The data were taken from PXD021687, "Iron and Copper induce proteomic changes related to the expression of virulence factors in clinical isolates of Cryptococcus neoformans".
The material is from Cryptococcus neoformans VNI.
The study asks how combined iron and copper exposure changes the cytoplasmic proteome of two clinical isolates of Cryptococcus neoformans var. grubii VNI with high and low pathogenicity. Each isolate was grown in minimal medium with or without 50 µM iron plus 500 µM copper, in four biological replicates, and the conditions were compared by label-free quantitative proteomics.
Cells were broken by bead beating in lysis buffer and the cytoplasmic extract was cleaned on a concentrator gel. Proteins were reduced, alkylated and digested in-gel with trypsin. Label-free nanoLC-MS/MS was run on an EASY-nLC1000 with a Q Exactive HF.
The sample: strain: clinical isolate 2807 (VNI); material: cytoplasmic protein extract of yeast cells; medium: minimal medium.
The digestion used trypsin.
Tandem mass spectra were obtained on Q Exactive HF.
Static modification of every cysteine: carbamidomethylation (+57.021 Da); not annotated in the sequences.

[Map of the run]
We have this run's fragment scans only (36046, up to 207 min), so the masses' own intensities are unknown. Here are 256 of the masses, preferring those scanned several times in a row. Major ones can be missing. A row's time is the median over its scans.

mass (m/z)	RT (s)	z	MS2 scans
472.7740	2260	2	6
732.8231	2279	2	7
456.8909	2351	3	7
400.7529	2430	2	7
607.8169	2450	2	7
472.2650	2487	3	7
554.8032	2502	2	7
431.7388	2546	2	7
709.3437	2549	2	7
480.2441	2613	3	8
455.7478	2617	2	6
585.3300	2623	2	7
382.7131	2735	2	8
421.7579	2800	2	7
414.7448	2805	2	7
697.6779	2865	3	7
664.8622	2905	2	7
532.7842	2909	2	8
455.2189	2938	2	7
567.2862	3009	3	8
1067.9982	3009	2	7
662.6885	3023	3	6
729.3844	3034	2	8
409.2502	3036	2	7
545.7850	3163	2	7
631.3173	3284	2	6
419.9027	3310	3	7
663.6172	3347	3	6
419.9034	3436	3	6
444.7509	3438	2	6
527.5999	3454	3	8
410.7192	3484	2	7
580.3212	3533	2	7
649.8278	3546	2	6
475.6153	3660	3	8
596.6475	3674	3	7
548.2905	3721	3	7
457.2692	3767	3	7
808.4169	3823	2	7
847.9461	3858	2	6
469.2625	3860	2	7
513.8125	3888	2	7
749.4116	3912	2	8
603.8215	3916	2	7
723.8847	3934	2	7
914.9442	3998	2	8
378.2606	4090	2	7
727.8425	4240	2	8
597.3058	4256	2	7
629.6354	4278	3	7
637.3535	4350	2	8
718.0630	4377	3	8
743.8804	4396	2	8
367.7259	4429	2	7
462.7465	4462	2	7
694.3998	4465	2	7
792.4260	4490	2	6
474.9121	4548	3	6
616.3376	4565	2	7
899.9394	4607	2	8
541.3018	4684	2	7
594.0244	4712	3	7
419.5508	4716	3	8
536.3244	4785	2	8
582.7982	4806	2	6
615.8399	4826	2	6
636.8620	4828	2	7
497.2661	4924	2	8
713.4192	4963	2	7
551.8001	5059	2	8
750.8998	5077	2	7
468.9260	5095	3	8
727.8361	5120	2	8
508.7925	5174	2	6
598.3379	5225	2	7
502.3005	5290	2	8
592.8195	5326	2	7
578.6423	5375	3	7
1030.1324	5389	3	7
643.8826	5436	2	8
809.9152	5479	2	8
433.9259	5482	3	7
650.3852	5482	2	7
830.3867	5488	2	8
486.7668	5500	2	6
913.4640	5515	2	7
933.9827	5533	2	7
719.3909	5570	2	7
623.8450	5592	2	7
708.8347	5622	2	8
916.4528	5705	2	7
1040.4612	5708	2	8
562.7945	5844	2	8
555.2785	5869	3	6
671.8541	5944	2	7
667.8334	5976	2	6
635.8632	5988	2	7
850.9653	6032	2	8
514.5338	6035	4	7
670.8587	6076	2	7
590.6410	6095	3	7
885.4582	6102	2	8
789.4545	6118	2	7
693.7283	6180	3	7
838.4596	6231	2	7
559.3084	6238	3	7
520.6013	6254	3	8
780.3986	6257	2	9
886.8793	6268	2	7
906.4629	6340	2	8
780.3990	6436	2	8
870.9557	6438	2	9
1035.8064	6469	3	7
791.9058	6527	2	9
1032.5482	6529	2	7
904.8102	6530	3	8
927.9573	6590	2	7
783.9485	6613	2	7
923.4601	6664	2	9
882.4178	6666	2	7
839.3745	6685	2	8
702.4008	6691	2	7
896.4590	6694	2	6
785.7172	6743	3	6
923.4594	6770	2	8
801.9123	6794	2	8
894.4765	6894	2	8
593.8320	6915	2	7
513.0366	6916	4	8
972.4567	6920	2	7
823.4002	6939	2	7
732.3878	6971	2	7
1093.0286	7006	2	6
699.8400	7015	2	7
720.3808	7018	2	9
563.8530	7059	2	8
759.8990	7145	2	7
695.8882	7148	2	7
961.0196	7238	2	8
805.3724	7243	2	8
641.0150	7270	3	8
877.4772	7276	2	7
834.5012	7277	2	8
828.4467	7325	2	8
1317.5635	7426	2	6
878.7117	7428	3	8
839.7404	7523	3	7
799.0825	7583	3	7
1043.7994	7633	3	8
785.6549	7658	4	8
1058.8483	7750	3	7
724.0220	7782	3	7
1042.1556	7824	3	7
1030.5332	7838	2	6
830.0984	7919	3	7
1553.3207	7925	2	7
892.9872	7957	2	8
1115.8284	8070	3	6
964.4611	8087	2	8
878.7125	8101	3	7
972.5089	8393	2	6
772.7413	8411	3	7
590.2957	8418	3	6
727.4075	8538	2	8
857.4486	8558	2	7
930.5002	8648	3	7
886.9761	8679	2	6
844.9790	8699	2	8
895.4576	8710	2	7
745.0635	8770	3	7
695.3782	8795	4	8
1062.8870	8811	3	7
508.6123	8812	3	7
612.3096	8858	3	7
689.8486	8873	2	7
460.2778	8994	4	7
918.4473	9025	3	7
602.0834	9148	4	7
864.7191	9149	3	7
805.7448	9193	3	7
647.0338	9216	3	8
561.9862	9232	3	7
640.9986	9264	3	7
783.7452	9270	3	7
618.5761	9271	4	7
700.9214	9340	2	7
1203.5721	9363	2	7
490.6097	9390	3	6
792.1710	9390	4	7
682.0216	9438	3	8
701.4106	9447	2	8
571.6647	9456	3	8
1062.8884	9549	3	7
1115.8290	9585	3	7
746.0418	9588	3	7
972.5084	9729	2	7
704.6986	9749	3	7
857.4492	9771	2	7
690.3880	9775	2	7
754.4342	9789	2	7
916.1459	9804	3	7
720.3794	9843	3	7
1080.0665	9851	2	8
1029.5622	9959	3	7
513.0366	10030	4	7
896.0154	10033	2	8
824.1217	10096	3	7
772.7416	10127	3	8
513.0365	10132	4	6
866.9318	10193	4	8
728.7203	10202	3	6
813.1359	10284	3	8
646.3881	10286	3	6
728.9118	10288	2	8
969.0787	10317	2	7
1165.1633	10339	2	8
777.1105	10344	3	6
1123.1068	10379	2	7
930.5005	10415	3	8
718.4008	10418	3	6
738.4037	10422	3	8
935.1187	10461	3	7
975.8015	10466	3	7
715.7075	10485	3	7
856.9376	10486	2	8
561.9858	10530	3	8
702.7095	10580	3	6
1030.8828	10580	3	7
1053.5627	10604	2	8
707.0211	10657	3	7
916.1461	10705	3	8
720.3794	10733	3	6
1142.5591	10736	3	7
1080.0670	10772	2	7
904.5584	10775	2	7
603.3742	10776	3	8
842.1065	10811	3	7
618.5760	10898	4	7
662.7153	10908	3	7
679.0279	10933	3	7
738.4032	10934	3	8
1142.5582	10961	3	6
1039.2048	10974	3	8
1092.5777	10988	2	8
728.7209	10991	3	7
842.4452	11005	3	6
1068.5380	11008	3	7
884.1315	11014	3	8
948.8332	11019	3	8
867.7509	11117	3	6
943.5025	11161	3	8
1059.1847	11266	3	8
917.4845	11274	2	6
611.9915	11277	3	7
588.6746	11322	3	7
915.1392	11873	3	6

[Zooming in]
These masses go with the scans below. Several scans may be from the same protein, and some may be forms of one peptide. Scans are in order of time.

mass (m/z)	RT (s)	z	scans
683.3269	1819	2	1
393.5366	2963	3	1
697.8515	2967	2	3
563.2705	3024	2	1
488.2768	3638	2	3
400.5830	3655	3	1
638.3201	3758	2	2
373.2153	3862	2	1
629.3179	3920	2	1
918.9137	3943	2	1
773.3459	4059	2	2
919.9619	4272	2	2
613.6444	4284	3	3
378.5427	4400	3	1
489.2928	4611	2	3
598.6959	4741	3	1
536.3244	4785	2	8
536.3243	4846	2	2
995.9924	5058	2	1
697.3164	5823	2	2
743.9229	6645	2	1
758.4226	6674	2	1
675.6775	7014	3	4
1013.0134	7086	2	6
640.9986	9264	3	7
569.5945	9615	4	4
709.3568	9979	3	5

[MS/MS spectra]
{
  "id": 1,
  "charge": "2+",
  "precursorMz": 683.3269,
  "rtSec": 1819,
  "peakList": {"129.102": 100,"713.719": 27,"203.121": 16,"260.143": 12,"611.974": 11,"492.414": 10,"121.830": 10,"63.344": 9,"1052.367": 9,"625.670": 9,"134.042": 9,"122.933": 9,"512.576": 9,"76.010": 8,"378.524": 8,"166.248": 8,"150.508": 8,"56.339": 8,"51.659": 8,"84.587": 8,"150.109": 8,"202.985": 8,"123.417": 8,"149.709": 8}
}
ID: KMMDEGEKELR
Confidence in the match: weak, 50%
From: ATP-dependent DNA helicase (CNAG_06166, J9VVZ1), if the peptide is right
Annotated peaks: 260.143 b2

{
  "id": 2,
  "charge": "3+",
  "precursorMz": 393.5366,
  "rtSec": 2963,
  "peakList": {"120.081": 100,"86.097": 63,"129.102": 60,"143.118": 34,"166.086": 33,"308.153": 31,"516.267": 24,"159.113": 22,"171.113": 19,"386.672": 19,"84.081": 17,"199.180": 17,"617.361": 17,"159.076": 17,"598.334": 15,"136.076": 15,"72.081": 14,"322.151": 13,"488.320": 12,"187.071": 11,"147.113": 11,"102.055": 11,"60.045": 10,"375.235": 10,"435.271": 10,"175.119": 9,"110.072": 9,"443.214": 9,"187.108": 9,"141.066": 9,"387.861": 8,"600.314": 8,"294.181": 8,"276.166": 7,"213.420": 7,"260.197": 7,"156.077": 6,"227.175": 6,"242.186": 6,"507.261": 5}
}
ID: SDRFHELKF
Confidence in the match: very strong, 99%
From: 60S ribosomal protein L6 (CNAG_02234, J9VSJ2)
Annotated peaks: 60.045 a1 | 84.081 imm. K-NH3 | 86.097 imm. L/I | 102.055 imm. E | 110.072 imm. H | 120.081 imm. F | 166.086 y1 | 294.181 y2 | 322.151 b5 2+ | 386.672 b6 2+ | 387.861 precursor-NH3 3+ | 443.214 b7 2+ | 507.261 b8 2+

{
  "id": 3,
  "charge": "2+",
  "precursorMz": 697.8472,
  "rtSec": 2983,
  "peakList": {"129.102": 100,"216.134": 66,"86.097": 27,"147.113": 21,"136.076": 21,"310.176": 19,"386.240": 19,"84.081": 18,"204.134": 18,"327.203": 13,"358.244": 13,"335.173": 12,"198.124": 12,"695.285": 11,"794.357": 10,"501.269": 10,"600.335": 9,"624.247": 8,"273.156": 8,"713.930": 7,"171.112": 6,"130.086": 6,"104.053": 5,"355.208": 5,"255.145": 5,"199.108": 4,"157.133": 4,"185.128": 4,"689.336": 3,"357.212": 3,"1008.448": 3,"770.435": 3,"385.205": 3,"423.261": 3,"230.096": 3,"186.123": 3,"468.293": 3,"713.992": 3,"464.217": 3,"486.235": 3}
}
ID: unknown

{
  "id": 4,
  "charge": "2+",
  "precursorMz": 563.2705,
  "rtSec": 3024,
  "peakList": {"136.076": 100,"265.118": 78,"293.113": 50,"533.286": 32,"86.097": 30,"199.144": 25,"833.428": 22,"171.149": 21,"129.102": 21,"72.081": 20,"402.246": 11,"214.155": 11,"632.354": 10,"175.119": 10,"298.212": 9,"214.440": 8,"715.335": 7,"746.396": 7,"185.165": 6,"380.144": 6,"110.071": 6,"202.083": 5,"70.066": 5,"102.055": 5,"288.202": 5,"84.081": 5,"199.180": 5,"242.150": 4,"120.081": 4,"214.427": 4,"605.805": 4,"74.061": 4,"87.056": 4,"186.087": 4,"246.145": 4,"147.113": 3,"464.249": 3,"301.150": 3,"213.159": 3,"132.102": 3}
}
ID: YESNVMNIR
Confidence in the match: very strong, 99%
From: Serine/threonine-protein phosphatase 2B catalytic subunit A1 (CNA1, O42773)
Annotated peaks: 72.081 imm. V | 86.097 imm. L/I | 87.056 imm. N | 102.055 imm. E | 136.076 imm. Y | 175.119 y1 | 202.083 internal SN | 265.118 a2 | 288.202 y2 | 293.113 b2 | 301.150 internal SNV | 380.144 b3 | 402.246 y3 | 533.286 y4 | 632.354 y5 | 746.396 y6 | 833.428 y7

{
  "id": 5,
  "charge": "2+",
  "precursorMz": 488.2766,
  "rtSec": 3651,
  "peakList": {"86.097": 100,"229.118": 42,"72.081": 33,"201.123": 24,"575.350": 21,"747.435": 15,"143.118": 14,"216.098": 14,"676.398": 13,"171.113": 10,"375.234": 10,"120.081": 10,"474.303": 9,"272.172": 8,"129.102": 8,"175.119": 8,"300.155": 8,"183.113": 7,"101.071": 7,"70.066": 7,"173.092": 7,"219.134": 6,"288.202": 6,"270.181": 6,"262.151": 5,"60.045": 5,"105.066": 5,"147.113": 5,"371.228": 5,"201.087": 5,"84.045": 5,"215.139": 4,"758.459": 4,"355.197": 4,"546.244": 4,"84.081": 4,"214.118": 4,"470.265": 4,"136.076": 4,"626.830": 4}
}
ID: no peptide assigned

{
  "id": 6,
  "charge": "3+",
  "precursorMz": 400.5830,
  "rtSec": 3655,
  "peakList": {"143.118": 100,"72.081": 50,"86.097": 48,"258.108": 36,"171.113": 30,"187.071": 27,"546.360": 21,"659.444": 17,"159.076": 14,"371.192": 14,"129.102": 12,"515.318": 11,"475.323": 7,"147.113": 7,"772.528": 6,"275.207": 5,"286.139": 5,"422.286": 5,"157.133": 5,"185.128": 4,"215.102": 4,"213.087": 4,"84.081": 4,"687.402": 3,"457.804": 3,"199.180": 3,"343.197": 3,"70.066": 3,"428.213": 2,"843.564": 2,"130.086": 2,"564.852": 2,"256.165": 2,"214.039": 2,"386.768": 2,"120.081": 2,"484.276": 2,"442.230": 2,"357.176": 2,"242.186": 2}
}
ID: AVDAALIASIKK
Confidence in the match: very strong, 99%
From: 60S ribosomal protein L6 (CNAG_02234, J9VSJ2)
Annotated peaks: 72.081 imm. V | 84.081 imm. K-NH3 | 86.097 imm. L/I | 129.102 y1-H2O | 130.086 y1-NH3 | 143.118 a2 | 147.113 y1 | 157.133 internal AL-CO | 159.076 internal AS | 171.113 b2 | 185.128 internal AL | 187.071 internal DA | 215.102 internal VD | 242.186 internal IK | 256.165 internal AAL | 258.108 internal DAA | 275.207 y2 | 286.139 b3 | 357.176 b4 | 371.192 internal DAAL | 386.768 y7 2+ | 422.286 y8 2+ | 428.213 b5 | 457.804 y9 2+ | 475.323 y4 | 515.318 y10 2+ | 546.360 y5 | 564.852 y11 2+ | 659.444 y6 | 772.528 y7 | 843.564 y8

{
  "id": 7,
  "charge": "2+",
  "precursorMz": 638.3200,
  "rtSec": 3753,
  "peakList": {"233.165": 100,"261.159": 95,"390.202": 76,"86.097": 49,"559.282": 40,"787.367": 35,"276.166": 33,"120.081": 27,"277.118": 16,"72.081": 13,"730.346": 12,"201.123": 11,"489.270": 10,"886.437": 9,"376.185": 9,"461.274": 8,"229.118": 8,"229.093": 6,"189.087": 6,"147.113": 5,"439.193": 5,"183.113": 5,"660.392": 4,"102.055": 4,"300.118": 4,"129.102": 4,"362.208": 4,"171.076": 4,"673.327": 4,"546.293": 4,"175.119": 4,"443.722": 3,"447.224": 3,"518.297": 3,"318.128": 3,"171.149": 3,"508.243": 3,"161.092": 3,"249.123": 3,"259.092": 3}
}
ID: LFEVGGNPADTR
Confidence in the match: very strong, 99%
From: Serine/threonine-protein phosphatase 2B catalytic subunit A1 (CNA1, O42773)
Annotated peaks: 72.081 imm. V | 86.097 imm. L/I | 102.055 imm. E | 120.081 imm. F | 175.119 y1 | 201.123 internal EV-CO | 229.093 internal GGN | 229.118 internal EV | 233.165 a2 | 249.123 internal FE-CO | 261.159 b2 | 276.166 y2 | 277.118 internal FE | 362.208 a3 | 376.185 internal FEV | 390.202 b3 | 443.722 y9 2+ | 461.274 a4 | 489.270 b4 | 508.243 y10 2+ | 518.297 a5 | 546.293 b5 | 559.282 y5 | 673.327 y6 | 730.346 y7 | 787.367 y8 | 886.437 y9

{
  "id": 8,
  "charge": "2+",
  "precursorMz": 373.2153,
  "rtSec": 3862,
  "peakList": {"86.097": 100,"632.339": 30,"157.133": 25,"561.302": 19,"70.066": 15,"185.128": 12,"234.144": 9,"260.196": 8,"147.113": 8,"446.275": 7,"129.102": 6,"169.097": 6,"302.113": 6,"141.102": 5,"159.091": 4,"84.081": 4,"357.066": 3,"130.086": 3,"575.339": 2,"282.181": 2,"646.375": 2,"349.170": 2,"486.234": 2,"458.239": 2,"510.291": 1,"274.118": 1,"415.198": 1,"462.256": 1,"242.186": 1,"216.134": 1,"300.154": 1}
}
ID: none found

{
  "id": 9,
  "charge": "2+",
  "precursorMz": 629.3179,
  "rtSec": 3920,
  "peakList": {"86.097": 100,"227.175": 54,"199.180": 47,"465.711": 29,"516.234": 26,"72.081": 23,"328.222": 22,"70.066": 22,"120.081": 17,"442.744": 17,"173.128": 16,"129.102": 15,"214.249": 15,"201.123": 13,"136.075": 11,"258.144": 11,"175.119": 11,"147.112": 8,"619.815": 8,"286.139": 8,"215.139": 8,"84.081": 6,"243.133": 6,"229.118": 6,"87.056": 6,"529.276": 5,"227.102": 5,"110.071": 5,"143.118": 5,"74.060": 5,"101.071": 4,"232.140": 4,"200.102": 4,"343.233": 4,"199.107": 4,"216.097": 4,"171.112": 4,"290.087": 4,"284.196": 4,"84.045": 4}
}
ID: LITPELDDEGR
Confidence in the match: strong, 90%
From: asparaginase (CNAG_06008, J9VXV0)
Annotated peaks: 70.066 imm. P | 74.060 imm. T | 84.045 imm. E-H2O | 86.097 imm. L/I | 171.112 internal TP-CO | 175.119 y1 | 199.107 internal TP | 199.180 a2 | 201.123 internal LD-CO | 215.139 internal IT | 227.102 internal PE | 227.175 b2 | 229.118 internal LD | 232.140 y2 | 243.133 internal EL | 328.222 b3 | 465.711 y8 2+ | 516.234 y9 2+

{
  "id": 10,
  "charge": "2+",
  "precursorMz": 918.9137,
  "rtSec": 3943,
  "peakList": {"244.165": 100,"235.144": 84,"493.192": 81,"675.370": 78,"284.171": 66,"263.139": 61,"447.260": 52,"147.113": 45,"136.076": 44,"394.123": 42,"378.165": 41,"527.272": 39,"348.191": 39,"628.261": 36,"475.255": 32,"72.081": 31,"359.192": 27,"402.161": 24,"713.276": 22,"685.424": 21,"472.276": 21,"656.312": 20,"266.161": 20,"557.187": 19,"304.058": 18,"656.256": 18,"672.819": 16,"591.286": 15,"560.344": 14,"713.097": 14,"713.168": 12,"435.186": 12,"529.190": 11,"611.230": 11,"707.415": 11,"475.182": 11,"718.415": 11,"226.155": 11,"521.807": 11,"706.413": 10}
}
ID: VYDDYGPGNSIEGWHK
Confidence in the match: very strong, 99%
From: CENP-V/GFA domain-containing protein (CNAG_04206, J9VRS0)
Annotated peaks: 72.081 imm. V | 136.076 imm. Y | 147.113 y1 | 235.144 a2 | 263.139 b2 | 266.161 y2-H2O | 284.171 y2 | 378.165 b3 | 394.123 internal YDD | 475.182 b4-H2O | 493.192 b4 | 527.272 y4 | 557.187 internal YDDY | 591.286 y11 2+ | 628.261 a5 | 656.256 b5 | 656.312 y5 | 672.819 y12 2+ | 713.276 b6

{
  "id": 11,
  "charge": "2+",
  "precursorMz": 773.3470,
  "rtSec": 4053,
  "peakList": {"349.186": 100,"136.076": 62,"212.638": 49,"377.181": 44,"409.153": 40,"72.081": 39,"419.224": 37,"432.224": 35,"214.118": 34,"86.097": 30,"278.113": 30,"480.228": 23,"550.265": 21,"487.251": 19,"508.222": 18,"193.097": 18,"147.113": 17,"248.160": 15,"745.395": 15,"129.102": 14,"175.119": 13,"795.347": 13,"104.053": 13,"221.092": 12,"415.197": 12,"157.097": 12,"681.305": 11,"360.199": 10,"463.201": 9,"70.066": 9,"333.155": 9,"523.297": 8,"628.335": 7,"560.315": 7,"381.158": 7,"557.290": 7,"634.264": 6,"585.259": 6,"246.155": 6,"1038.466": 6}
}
ID: VGGYMGSVNMMGNTK
Confidence in the match: very strong, 99%
From: CENP-V/GFA domain-containing protein (CNAG_04206, J9VRS0)
Annotated peaks: 72.081 imm. V | 104.053 imm. M | 129.102 a2 | 136.076 imm. Y | 147.113 y1 | 157.097 b2 | 193.097 internal GY-CO | 214.118 b3 | 221.092 internal GY | 248.160 y2 | 278.113 internal GGY | 349.186 a4 | 377.181 b4 | 409.153 internal GGYM | 419.224 y4 | 480.228 a5 | 508.222 b5 | 550.265 y5 | 585.259 y11 2+ | 634.264 b7-H2O | 681.305 y6 | 795.347 y7 | 1038.466 y10

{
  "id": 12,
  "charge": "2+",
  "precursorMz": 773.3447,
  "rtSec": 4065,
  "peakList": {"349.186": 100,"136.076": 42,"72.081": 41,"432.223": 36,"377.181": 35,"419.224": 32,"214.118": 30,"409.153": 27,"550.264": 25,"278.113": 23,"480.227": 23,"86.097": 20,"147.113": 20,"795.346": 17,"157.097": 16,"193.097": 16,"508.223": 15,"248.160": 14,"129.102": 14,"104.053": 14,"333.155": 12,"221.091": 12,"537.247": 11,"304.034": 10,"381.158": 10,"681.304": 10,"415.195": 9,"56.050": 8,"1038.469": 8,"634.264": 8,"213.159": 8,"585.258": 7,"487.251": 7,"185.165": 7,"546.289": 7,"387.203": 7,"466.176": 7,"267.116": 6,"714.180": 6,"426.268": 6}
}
Same precursor as scan 11 and at about the same time. The peaks in common include scan 11's y1, y2, y4, y5, y6, y7, y10 and y11 2+.
ID: VGGYMGSVNMMGNTK
Confidence in the match: very strong, 99%
From: CENP-V/GFA domain-containing protein (CNAG_04206, J9VRS0)
Annotated peaks: 72.081 imm. V | 104.053 imm. M | 129.102 a2 | 136.076 imm. Y | 147.113 y1 | 157.097 b2 | 193.097 internal GY-CO | 214.118 b3 | 221.091 internal GY | 248.160 y2 | 278.113 internal GGY | 349.186 a4 | 377.181 b4 | 409.153 internal GGYM | 419.224 y4 | 480.227 a5 | 508.223 b5 | 550.264 y5 | 585.258 y11 2+ | 634.264 b7-H2O | 681.304 y6 | 795.346 y7 | 1038.469 y10

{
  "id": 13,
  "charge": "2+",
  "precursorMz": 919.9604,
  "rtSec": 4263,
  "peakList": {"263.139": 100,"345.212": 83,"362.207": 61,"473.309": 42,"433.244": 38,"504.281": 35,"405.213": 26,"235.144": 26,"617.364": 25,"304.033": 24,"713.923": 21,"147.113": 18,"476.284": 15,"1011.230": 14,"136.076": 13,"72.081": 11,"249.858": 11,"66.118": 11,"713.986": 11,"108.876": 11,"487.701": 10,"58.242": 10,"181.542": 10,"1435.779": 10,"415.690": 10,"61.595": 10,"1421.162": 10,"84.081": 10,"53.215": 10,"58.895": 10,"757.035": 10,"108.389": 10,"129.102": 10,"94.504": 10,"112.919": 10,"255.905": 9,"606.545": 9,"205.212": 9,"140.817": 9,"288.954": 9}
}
ID: VYVAALEFDENDKPTK
Confidence in the match: very strong, 99%
From: CENP-V/GFA domain-containing protein (CNAG_04206, J9VRS0)
Annotated peaks: 72.081 imm. V | 84.081 imm. K-NH3 | 129.102 y1-H2O | 136.076 imm. Y | 147.113 y1 | 235.144 a2 | 263.139 b2 | 345.212 y3 | 362.207 b3 | 405.213 internal YVAA | 433.244 b4 | 473.309 y4 | 476.284 a5 | 504.281 b5 | 617.364 b6

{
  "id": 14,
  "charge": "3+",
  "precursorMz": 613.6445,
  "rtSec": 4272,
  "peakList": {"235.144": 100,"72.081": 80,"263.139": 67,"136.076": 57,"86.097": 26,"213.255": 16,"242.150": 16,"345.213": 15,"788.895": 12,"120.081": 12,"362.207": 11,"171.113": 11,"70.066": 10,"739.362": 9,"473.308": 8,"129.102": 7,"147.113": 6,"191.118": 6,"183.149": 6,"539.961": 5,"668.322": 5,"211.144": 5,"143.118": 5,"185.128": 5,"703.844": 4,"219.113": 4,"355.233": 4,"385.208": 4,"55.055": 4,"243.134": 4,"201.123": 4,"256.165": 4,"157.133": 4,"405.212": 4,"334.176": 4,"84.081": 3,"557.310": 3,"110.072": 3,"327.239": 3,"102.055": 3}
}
Same neutral mass as scan 13, in a different charge state and at about the same time. Recurring here: that scan's b2, b3, y1, y3 and y4.
ID: VYVAALEFDENDKPTK
Confidence in the match: strong, 90%
From: CENP-V/GFA domain-containing protein (CNAG_04206, J9VRS0)
Annotated peaks: 70.066 imm. P | 72.081 imm. V | 84.081 imm. K-NH3 | 86.097 imm. L/I | 102.055 imm. E | 120.081 imm. F | 129.102 y1-H2O | 136.076 imm. Y | 143.118 internal VA-CO | 147.113 y1 | 157.133 internal AL-CO | 171.113 internal VA | 185.128 internal AL | 235.144 a2 | 242.150 internal VAA | 243.134 internal LE | 256.165 internal AAL | 263.139 b2 | 334.176 internal YVA | 345.213 y3 | 355.233 internal VAAL | 362.207 b3 | 385.208 internal AALE | 405.212 internal YVAA | 473.308 y4 | 668.322 y11 2+ | 703.844 y12 2+ | 739.362 y13 2+ | 788.895 y14 2+

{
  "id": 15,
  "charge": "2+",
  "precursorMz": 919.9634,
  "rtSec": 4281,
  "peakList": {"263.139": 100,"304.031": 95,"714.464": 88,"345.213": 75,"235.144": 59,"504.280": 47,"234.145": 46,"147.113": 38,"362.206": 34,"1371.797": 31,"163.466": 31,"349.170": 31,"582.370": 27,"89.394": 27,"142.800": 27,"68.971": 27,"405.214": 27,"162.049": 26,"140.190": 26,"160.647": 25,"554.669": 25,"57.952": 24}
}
Same neutral mass as scan 14, in a different charge state and at about the same time. Shared peaks include scan 14's b2, b3, y1 and y3.
ID: VYVAALEFDENDKPTK
Confidence in the match: strong, 90%
From: CENP-V/GFA domain-containing protein (CNAG_04206, J9VRS0)
Annotated peaks: 147.113 y1 | 235.144 a2 | 263.139 b2 | 345.213 y3 | 362.206 b3 | 405.214 internal YVAA | 504.280 b5

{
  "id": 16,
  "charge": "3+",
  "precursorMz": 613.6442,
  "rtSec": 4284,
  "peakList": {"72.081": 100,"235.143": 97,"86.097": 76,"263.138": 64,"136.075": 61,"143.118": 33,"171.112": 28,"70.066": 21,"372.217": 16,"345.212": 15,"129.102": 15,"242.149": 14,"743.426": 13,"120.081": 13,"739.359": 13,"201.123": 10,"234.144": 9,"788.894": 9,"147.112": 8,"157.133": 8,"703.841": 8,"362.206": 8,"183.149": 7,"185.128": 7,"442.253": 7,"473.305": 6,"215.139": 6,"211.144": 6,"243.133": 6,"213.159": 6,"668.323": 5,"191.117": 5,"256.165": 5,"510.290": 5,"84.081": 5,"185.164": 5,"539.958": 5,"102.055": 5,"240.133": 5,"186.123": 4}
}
Same precursor as scan 14 and at about the same time. Recurring here: that scan's b3, y1, y3, y4, y11 2+, y12 2+, y13 2+ and y14 2+.
ID: VYVAALEFDENDKPTK
Confidence in the match: strong, 90%
From: CENP-V/GFA domain-containing protein (CNAG_04206, J9VRS0)
Annotated peaks: 70.066 imm. P | 72.081 imm. V | 84.081 imm. K-NH3 | 86.097 imm. L/I | 102.055 imm. E | 120.081 imm. F | 129.102 y1-H2O | 136.075 imm. Y | 143.118 internal VA-CO | 147.112 y1 | 157.133 internal AL-CO | 171.112 internal VA | 185.128 internal AL | 215.139 internal LE-CO | 235.143 a2 | 242.149 internal VAA | 243.133 internal LE | 256.165 internal AAL | 263.138 b2 | 345.212 y3 | 362.206 b3 | 473.305 y4 | 668.323 y11 2+ | 703.841 y12 2+ | 739.359 y13 2+ | 788.894 y14 2+

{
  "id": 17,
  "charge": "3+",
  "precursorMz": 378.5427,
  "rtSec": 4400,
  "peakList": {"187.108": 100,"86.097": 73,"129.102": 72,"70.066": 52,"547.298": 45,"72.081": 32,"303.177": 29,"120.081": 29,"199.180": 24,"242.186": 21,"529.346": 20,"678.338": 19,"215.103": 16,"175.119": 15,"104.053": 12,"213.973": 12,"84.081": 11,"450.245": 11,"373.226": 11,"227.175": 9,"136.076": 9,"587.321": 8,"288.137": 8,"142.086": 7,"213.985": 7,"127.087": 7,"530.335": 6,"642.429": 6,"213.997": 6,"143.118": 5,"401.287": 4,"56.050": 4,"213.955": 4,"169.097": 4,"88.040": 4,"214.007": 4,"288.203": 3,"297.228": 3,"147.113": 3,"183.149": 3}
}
ID: none found

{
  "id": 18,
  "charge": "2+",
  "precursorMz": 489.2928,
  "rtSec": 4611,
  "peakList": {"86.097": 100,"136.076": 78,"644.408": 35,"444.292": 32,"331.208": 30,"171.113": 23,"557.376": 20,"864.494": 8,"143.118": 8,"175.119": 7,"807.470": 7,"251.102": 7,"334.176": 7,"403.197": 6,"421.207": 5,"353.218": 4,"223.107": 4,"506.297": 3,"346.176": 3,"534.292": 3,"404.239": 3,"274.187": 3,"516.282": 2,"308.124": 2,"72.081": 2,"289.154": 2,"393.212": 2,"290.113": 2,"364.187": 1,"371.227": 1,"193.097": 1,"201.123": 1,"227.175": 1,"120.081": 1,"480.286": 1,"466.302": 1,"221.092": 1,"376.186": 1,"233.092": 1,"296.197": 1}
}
ID: LGYSLIGVR
Confidence in the match: very strong, 99%
From: Uncharacterized protein (CNAG_05595, J9VXN6)
Annotated peaks: 72.081 imm. V | 86.097 imm. L/I | 136.076 imm. Y | 143.118 a2 | 171.113 b2 | 175.119 y1 | 193.097 internal GY-CO | 201.123 internal SL | 221.092 internal GY | 223.107 internal YS-CO | 227.175 internal LI | 233.092 internal YS-H2O | 251.102 internal YS | 274.187 y2 | 290.113 internal GYS-H2O | 308.124 internal GYS | 331.208 y3 | 334.176 b3 | 346.176 internal YSL-H2O | 364.187 internal YSL | 371.227 internal SLIG | 393.212 a4 | 403.197 b4-H2O | 404.239 y7 2+ | 421.207 b4 | 444.292 y4 | 480.286 precursor-H2O 2+ | 506.297 a5 | 516.282 b5-H2O | 534.292 b5 | 557.376 y5 | 644.408 y6 | 807.470 y7 | 864.494 y8

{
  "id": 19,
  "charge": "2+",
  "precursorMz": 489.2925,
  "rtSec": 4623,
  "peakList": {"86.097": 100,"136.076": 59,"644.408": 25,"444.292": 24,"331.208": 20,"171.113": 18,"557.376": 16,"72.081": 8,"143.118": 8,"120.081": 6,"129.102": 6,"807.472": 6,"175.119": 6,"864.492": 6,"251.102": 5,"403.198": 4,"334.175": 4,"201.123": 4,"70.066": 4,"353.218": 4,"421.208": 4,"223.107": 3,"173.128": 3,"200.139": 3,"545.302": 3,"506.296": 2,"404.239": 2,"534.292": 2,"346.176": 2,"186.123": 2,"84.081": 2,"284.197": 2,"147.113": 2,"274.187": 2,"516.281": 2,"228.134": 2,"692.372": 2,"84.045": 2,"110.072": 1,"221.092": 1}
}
Same precursor as scan 18 and at about the same time. Recurring here: scan 18's y2, y3, y4, y5, y6, y7, y7 2+ and y8.
ID: LGYSLIGVR
Confidence in the match: very strong, 99%
From: Uncharacterized protein (CNAG_05595, J9VXN6)
Annotated peaks: 72.081 imm. V | 86.097 imm. L/I | 136.076 imm. Y | 143.118 a2 | 171.113 b2 | 173.128 internal SL-CO | 175.119 y1 | 201.123 internal SL | 221.092 internal GY | 223.107 internal YS-CO | 251.102 internal YS | 274.187 y2 | 284.197 internal LIG | 331.208 y3 | 334.175 b3 | 403.198 b4-H2O | 404.239 y7 2+ | 421.208 b4 | 444.292 y4 | 506.296 a5 | 516.281 b5-H2O | 534.292 b5 | 557.376 y5 | 644.408 y6 | 807.472 y7 | 864.492 y8

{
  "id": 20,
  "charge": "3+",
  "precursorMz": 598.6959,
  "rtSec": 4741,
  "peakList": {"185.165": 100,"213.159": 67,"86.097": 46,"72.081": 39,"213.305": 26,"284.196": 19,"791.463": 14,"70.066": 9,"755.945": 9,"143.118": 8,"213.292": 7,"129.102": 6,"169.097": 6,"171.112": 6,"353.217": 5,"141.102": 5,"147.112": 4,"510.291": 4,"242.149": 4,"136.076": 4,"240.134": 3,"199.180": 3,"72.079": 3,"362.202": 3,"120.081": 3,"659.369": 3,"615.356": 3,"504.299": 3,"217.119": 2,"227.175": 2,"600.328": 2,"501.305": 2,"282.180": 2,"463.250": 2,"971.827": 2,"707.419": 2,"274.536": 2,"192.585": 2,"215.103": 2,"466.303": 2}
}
ID: VLTEGIPPMVVAIILTK
Confidence in the match: very weak, 30%
From: Efflux protein EncT (CNAG_03474, J9VVQ5), if the peptide is right
Annotated peaks: 70.066 imm. P | 72.081 imm. V | 86.097 imm. L/I | 129.102 y1-H2O | 143.118 internal GI-CO | 147.112 y1 | 171.112 internal GI | 185.165 a2 | 199.180 internal II-CO | 213.159 b2 | 227.175 internal II | 284.196 internal VAI | 791.463 y15 2+

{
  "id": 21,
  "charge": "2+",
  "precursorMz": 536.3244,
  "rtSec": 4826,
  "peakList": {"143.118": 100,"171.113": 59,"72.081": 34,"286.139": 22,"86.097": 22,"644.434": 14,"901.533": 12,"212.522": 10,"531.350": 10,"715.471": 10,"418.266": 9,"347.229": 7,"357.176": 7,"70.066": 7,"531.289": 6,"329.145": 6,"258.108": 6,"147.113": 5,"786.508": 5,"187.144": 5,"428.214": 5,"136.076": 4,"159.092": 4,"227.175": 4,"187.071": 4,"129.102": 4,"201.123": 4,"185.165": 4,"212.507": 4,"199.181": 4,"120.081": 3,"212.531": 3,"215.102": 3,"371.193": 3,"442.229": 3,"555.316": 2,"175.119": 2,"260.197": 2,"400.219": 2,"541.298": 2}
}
Compared with scan 6, the neutral mass is about 128.09 Da lighter. Shared peaks include that scan's b2, b3, b4, b5 and y1. Shifted by that mass: that scan's y4 to 347.229 (y3 here), y5 to 418.266 (y4 here), y6 to 531.350 (y5 here), y7 to 644.434 (y6 here), y8 to 715.471 (y7 here).
ID: AVDAALIASIK
Confidence in the match: very strong, 99%
From: 60S ribosomal protein L6 (CNAG_02234, J9VSJ2)
Annotated peaks: 72.081 imm. V | 86.097 imm. L/I | 129.102 y1-H2O | 143.118 a2 | 147.113 y1 | 171.113 b2 | 187.071 internal DA | 199.181 internal LI-CO | 201.123 internal SI | 215.102 internal VD | 227.175 internal LI | 258.108 internal DAA | 260.197 y2 | 286.139 b3 | 347.229 y3 | 357.176 b4 | 371.193 internal DAAL | 400.219 a5 | 418.266 y4 | 428.214 b5 | 531.350 y5 | 541.298 b6 | 644.434 y6 | 715.471 y7 | 786.508 y8 | 901.533 y9

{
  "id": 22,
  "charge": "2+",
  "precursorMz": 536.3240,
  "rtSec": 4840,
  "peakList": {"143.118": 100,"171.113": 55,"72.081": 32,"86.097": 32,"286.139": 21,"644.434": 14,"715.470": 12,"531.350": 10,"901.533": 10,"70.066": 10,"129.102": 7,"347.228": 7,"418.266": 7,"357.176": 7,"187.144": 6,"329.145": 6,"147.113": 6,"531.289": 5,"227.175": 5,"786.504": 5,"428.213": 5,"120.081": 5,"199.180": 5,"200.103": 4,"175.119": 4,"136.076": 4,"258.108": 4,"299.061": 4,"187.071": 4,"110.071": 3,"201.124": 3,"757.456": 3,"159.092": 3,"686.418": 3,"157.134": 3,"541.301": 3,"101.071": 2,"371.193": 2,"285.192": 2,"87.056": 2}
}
The same precursor as scan 21 and at about the same time. Recurring here: that scan's y1, y3, y4, y5, y6, y7, y8 and y9.
ID: AVDAALIASIK
Confidence in the match: very strong, 99%
From: 60S ribosomal protein L6 (CNAG_02234, J9VSJ2)
Annotated peaks: 72.081 imm. V | 86.097 imm. L/I | 129.102 y1-H2O | 143.118 a2 | 147.113 y1 | 171.113 b2 | 187.071 internal DA | 199.180 internal LI-CO | 201.124 internal SI | 227.175 internal LI | 258.108 internal DAA | 286.139 b3 | 347.228 y3 | 357.176 b4 | 371.193 internal DAAL | 418.266 y4 | 428.213 b5 | 531.350 y5 | 541.301 b6 | 644.434 y6 | 715.470 y7 | 786.504 y8 | 901.533 y9

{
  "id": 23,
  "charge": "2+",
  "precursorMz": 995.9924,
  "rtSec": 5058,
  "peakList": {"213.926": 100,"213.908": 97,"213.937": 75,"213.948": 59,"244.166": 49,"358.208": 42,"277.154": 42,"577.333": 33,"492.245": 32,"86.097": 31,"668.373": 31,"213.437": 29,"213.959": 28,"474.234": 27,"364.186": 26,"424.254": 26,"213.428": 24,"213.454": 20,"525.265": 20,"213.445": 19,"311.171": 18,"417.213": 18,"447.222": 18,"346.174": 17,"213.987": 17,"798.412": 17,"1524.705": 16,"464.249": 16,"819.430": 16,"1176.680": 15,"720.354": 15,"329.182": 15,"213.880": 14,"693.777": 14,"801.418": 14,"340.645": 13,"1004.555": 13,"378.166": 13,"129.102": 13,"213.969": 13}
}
ID: LYSAGIDVYPDEPNVNPK
Confidence in the match: strong, 90%
From: 2-hydroxyacid dehydrogenase (CNAG_01794, J9VX79)
Annotated peaks: 86.097 imm. L/I | 129.102 y1-H2O | 244.166 y2 | 277.154 b2 | 311.171 internal PNV | 329.182 internal SAGI | 346.174 b3-H2O | 358.208 y3 | 364.186 b3 | 378.166 internal DVY | 417.213 b4-H2O | 464.249 a5 | 474.234 b5-H2O | 492.245 b5 | 668.373 y6 | 720.354 b7 | 801.418 b8-H2O | 819.430 b8

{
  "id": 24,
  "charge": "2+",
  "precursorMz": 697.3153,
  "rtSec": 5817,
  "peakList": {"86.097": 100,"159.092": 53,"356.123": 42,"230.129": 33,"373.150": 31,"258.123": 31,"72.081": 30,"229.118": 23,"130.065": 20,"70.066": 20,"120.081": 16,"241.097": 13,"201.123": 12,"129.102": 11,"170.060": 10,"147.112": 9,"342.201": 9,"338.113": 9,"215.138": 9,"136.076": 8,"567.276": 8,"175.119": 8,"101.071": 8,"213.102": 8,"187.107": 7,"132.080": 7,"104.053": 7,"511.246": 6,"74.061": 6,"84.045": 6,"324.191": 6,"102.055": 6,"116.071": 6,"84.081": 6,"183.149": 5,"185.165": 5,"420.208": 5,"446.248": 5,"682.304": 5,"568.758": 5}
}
ID: WADPLEDFGSEK
Confidence in the match: very strong, 99%
From: Serine/threonine-protein phosphatase 2B catalytic subunit A1 (CNA1, O42773)
Annotated peaks: 70.066 imm. P | 84.045 imm. E-H2O | 84.081 imm. K-NH3 | 86.097 imm. L/I | 102.055 imm. E | 120.081 imm. F | 129.102 y1-H2O | 147.112 y1 | 159.092 imm. W | 230.129 a2 | 258.123 b2 | 373.150 b3 | 420.208 y4 | 511.246 y9 2+ | 567.276 y5 | 568.758 y10 2+ | 682.304 y6

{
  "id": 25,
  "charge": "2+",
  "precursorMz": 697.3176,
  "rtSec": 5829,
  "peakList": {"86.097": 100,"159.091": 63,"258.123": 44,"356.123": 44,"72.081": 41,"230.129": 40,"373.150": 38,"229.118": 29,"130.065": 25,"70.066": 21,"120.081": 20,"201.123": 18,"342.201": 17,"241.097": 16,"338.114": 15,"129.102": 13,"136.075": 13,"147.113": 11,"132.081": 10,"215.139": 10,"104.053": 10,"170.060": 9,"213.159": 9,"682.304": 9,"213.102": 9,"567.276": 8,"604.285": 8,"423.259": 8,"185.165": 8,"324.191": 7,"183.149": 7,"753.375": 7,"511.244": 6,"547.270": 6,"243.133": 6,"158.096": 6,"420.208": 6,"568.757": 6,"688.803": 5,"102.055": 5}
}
The same precursor as scan 24 and at about the same time. Shared peaks include that scan's b2, b3, y1, y4, y5, y6, y9 2+ and y10 2+.
ID: WADPLEDFGSEK
Confidence in the match: very strong, 99%
From: Serine/threonine-protein phosphatase 2B catalytic subunit A1 (CNA1, O42773)
Annotated peaks: 70.066 imm. P | 86.097 imm. L/I | 102.055 imm. E | 120.081 imm. F | 129.102 y1-H2O | 147.113 y1 | 159.091 imm. W | 215.139 internal LE-CO | 230.129 a2 | 243.133 internal LE | 258.123 b2 | 373.150 b3 | 420.208 y4 | 511.244 y9 2+ | 567.276 y5 | 568.757 y10 2+ | 682.304 y6 | 688.803 precursor-NH3 2+

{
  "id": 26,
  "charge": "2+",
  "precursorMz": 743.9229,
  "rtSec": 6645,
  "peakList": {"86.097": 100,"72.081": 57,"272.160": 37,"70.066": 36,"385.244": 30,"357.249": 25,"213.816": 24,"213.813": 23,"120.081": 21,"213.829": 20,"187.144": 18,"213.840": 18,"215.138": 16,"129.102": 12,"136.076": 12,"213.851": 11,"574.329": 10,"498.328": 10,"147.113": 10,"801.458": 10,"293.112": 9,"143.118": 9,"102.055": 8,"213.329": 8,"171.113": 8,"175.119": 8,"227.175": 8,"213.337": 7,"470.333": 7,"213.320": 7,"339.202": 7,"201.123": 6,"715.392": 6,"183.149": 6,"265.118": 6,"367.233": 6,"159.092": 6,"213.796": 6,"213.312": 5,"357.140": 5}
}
ID: TLGIIGMGGIGSALAR
Confidence in the match: strong, 90%
From: 2-hydroxyacid dehydrogenase (CNAG_01794, J9VX79)
Annotated peaks: 86.097 imm. L/I | 175.119 y1 | 187.144 a2 | 215.138 b2 | 272.160 b3 | 357.249 a4 | 367.233 b4-H2O | 385.244 b4 | 470.333 a5 | 498.328 b5 | 574.329 y6 | 801.458 y9

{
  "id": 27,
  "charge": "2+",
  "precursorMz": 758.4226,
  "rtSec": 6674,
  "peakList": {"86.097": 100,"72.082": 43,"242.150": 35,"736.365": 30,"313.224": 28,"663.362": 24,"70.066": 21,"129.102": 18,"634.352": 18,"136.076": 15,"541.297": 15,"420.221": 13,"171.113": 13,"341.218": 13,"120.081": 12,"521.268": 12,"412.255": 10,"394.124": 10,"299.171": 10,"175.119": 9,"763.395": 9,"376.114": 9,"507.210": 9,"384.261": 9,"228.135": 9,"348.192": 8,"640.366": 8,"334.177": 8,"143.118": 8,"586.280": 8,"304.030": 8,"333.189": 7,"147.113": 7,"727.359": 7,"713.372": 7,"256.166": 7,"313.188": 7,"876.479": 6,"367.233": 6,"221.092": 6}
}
ID: LGAVAEVLELTSASR
Confidence in the match: very strong, 99%
From: 2-hydroxyacid dehydrogenase (CNAG_01794, J9VX79)
Annotated peaks: 72.082 imm. V | 86.097 imm. L/I | 143.118 a2 | 171.113 b2 | 175.119 y1 | 228.135 internal GAV | 242.150 b3 | 299.171 internal GAVA | 313.224 a4 | 333.189 y3 | 341.218 b4 | 384.261 a5 | 412.255 b5 | 420.221 y4 | 521.268 y5 | 541.297 b6 | 634.352 y6 | 640.366 b7 | 763.395 y7 | 876.479 y8

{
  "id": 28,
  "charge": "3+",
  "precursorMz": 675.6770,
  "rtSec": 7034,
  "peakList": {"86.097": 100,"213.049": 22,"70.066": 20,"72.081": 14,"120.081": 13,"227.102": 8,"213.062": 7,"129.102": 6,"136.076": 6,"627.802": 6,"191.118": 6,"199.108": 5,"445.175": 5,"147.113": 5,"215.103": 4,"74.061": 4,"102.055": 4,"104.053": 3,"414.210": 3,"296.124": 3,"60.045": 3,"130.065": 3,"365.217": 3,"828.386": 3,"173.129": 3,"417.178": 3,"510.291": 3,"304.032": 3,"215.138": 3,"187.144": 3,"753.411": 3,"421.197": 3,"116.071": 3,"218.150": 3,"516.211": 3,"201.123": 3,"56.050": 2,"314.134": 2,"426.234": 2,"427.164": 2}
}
ID: VDISGVSIPESINDAYFAK
Confidence in the match: strong, 90%
From: 60S ribosomal protein L6 (CNAG_02234, J9VSJ2)
Annotated peaks: 60.045 imm. S | 70.066 imm. P | 72.081 imm. V | 74.061 y1 2+ | 86.097 imm. L/I | 102.055 imm. E | 120.081 imm. F | 129.102 y1-H2O | 136.076 imm. Y | 147.113 y1 | 199.108 internal PE-CO | 201.123 y2-NH3 | 215.103 b2 | 218.150 y2 | 227.102 internal PE | 296.124 internal PES-H2O | 314.134 internal PES | 365.217 y3 | 627.802 y11 2+ | 753.411 b8-H2O | 828.386 y7

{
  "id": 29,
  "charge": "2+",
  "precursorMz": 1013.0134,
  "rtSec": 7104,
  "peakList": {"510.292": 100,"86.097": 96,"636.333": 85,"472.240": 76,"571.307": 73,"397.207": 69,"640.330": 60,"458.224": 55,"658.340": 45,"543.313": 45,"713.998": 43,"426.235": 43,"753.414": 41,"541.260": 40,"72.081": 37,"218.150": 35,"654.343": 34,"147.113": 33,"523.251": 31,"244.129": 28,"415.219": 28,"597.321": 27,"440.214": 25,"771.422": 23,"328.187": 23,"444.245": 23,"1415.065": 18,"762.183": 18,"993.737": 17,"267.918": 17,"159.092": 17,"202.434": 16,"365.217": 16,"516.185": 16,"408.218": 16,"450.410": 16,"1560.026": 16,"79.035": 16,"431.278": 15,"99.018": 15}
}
The same neutral mass as scan 28, in a different charge state. Recurring here: scan 28's y1, y2 and y3.
ID: VDISGVSIPESINDAYFAK
Confidence in the match: very strong, 99%
From: 60S ribosomal protein L6 (CNAG_02234, J9VSJ2)
Annotated peaks: 72.081 imm. V | 86.097 imm. L/I | 147.113 y1 | 218.150 y2 | 244.129 internal SGV | 328.187 b3 | 365.217 y3 | 397.207 b4-H2O | 415.219 b4 | 444.245 a5 | 472.240 b5 | 541.260 internal PESIN | 543.313 a6 | 571.307 b6 | 640.330 b7-H2O | 658.340 b7 | 753.414 b8-H2O | 771.422 b8

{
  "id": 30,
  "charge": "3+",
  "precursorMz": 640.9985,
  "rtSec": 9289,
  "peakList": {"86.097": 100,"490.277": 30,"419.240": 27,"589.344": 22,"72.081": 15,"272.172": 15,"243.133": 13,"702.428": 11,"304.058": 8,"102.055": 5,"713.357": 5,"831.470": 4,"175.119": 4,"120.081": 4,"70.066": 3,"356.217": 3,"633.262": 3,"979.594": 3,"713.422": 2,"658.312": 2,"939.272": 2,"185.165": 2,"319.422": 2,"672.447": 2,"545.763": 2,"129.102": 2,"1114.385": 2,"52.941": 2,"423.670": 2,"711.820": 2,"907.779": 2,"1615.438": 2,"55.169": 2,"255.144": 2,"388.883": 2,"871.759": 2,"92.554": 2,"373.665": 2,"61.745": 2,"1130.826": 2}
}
ID: unknown

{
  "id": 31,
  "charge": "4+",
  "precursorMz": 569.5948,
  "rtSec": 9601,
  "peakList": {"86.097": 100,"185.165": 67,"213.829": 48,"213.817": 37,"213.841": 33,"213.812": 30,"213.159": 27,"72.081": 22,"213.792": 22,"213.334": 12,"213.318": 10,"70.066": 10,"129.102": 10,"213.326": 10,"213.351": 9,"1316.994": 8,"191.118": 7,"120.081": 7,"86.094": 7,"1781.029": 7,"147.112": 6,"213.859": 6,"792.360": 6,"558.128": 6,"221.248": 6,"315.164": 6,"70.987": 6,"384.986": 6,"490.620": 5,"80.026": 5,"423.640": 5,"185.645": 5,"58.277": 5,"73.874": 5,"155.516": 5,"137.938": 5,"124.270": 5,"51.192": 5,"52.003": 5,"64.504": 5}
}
ID: not identified

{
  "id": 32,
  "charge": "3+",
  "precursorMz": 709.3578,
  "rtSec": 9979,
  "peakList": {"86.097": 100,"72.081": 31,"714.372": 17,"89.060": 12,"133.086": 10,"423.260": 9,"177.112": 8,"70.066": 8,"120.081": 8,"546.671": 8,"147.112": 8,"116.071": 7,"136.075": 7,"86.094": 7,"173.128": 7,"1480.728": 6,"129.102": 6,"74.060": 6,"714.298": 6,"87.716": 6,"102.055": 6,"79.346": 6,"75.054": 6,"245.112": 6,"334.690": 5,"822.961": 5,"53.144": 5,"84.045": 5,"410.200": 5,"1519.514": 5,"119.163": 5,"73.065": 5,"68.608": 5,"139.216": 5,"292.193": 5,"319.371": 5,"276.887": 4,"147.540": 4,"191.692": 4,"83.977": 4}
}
ID: none found

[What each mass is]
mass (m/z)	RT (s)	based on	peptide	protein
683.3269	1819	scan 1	KMMDEGEKELR (uncertain)	ATP-dependent DNA helicase (J9VVZ1), if the peptide is right
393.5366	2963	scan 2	SDRFHELKF	60S ribosomal protein L6 (J9VSJ2)
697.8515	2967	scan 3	unknown	-
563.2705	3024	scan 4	YESNVMNIR	CNA1
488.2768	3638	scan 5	unknown	-
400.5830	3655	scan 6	AVDAALIASIKK	60S ribosomal protein L6 (J9VSJ2)
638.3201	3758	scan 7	LFEVGGNPADTR	CNA1
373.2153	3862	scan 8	unknown	-
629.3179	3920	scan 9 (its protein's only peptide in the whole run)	LITPELDDEGR	asparaginase (J9VXV0) (rests on one peptide)
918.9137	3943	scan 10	VYDDYGPGNSIEGWHK	CENP-V/GFA domain-containing protein (J9VRS0)
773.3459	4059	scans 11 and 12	VGGYMGSVNMMGNTK	CENP-V/GFA domain-containing protein (J9VRS0)
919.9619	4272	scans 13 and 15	VYVAALEFDENDKPTK	CENP-V/GFA domain-containing protein (J9VRS0)
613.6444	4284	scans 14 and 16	VYVAALEFDENDKPTK	CENP-V/GFA domain-containing protein (J9VRS0)
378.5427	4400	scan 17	unknown	-
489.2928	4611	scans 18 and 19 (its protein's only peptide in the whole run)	LGYSLIGVR	Uncharacterized protein (J9VXN6) (rests on one peptide)
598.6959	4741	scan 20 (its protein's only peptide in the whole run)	VLTEGIPPMVVAIILTK (only a guess)	Efflux protein EncT (J9VVQ5), if the peptide is right (rests on one peptide)
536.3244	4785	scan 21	AVDAALIASIK	60S ribosomal protein L6 (J9VSJ2)
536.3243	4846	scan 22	AVDAALIASIK	60S ribosomal protein L6 (J9VSJ2)
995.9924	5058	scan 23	LYSAGIDVYPDEPNVNPK	2-hydroxyacid dehydrogenase (J9VX79)
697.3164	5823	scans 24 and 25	WADPLEDFGSEK	CNA1
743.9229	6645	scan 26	TLGIIGMGGIGSALAR	2-hydroxyacid dehydrogenase (J9VX79)
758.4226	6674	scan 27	LGAVAEVLELTSASR	2-hydroxyacid dehydrogenase (J9VX79)
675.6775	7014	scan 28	VDISGVSIPESINDAYFAK	60S ribosomal protein L6 (J9VSJ2)
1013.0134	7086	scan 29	VDISGVSIPESINDAYFAK	60S ribosomal protein L6 (J9VSJ2)
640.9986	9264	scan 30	unknown	-
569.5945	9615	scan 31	unknown	-
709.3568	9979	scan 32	unknown	-

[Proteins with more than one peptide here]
- Scans 2, 6, 21, 22, 28 and 29: 4 peptides of 60S ribosomal protein L6 (CNAG_02234, J9VSJ2). These scans cover residues 149-167, 199-210 and 227-235 of its 235 residues.
- Scans 4, 7, 24 and 25: 3 peptides of Serine/threonine-protein phosphatase 2B catalytic subunit A1 (CNA1, O42773). These scans cover residues 131-142, 262-273 and 354-362 of its 639 residues.
- Scans 10, 11, 12, 13, 14, 15 and 16: 3 peptides of CENP-V/GFA domain-containing protein (CNAG_04206, J9VRS0). These scans cover residues 37-51, 64-79 and 148-163 of its 170 residues.
- Scans 23, 26 and 27: 3 peptides of 2-hydroxyacid dehydrogenase (CNAG_01794, J9VX79). These scans cover residues 27-41, 162-177 and 269-286 of its 335 residues.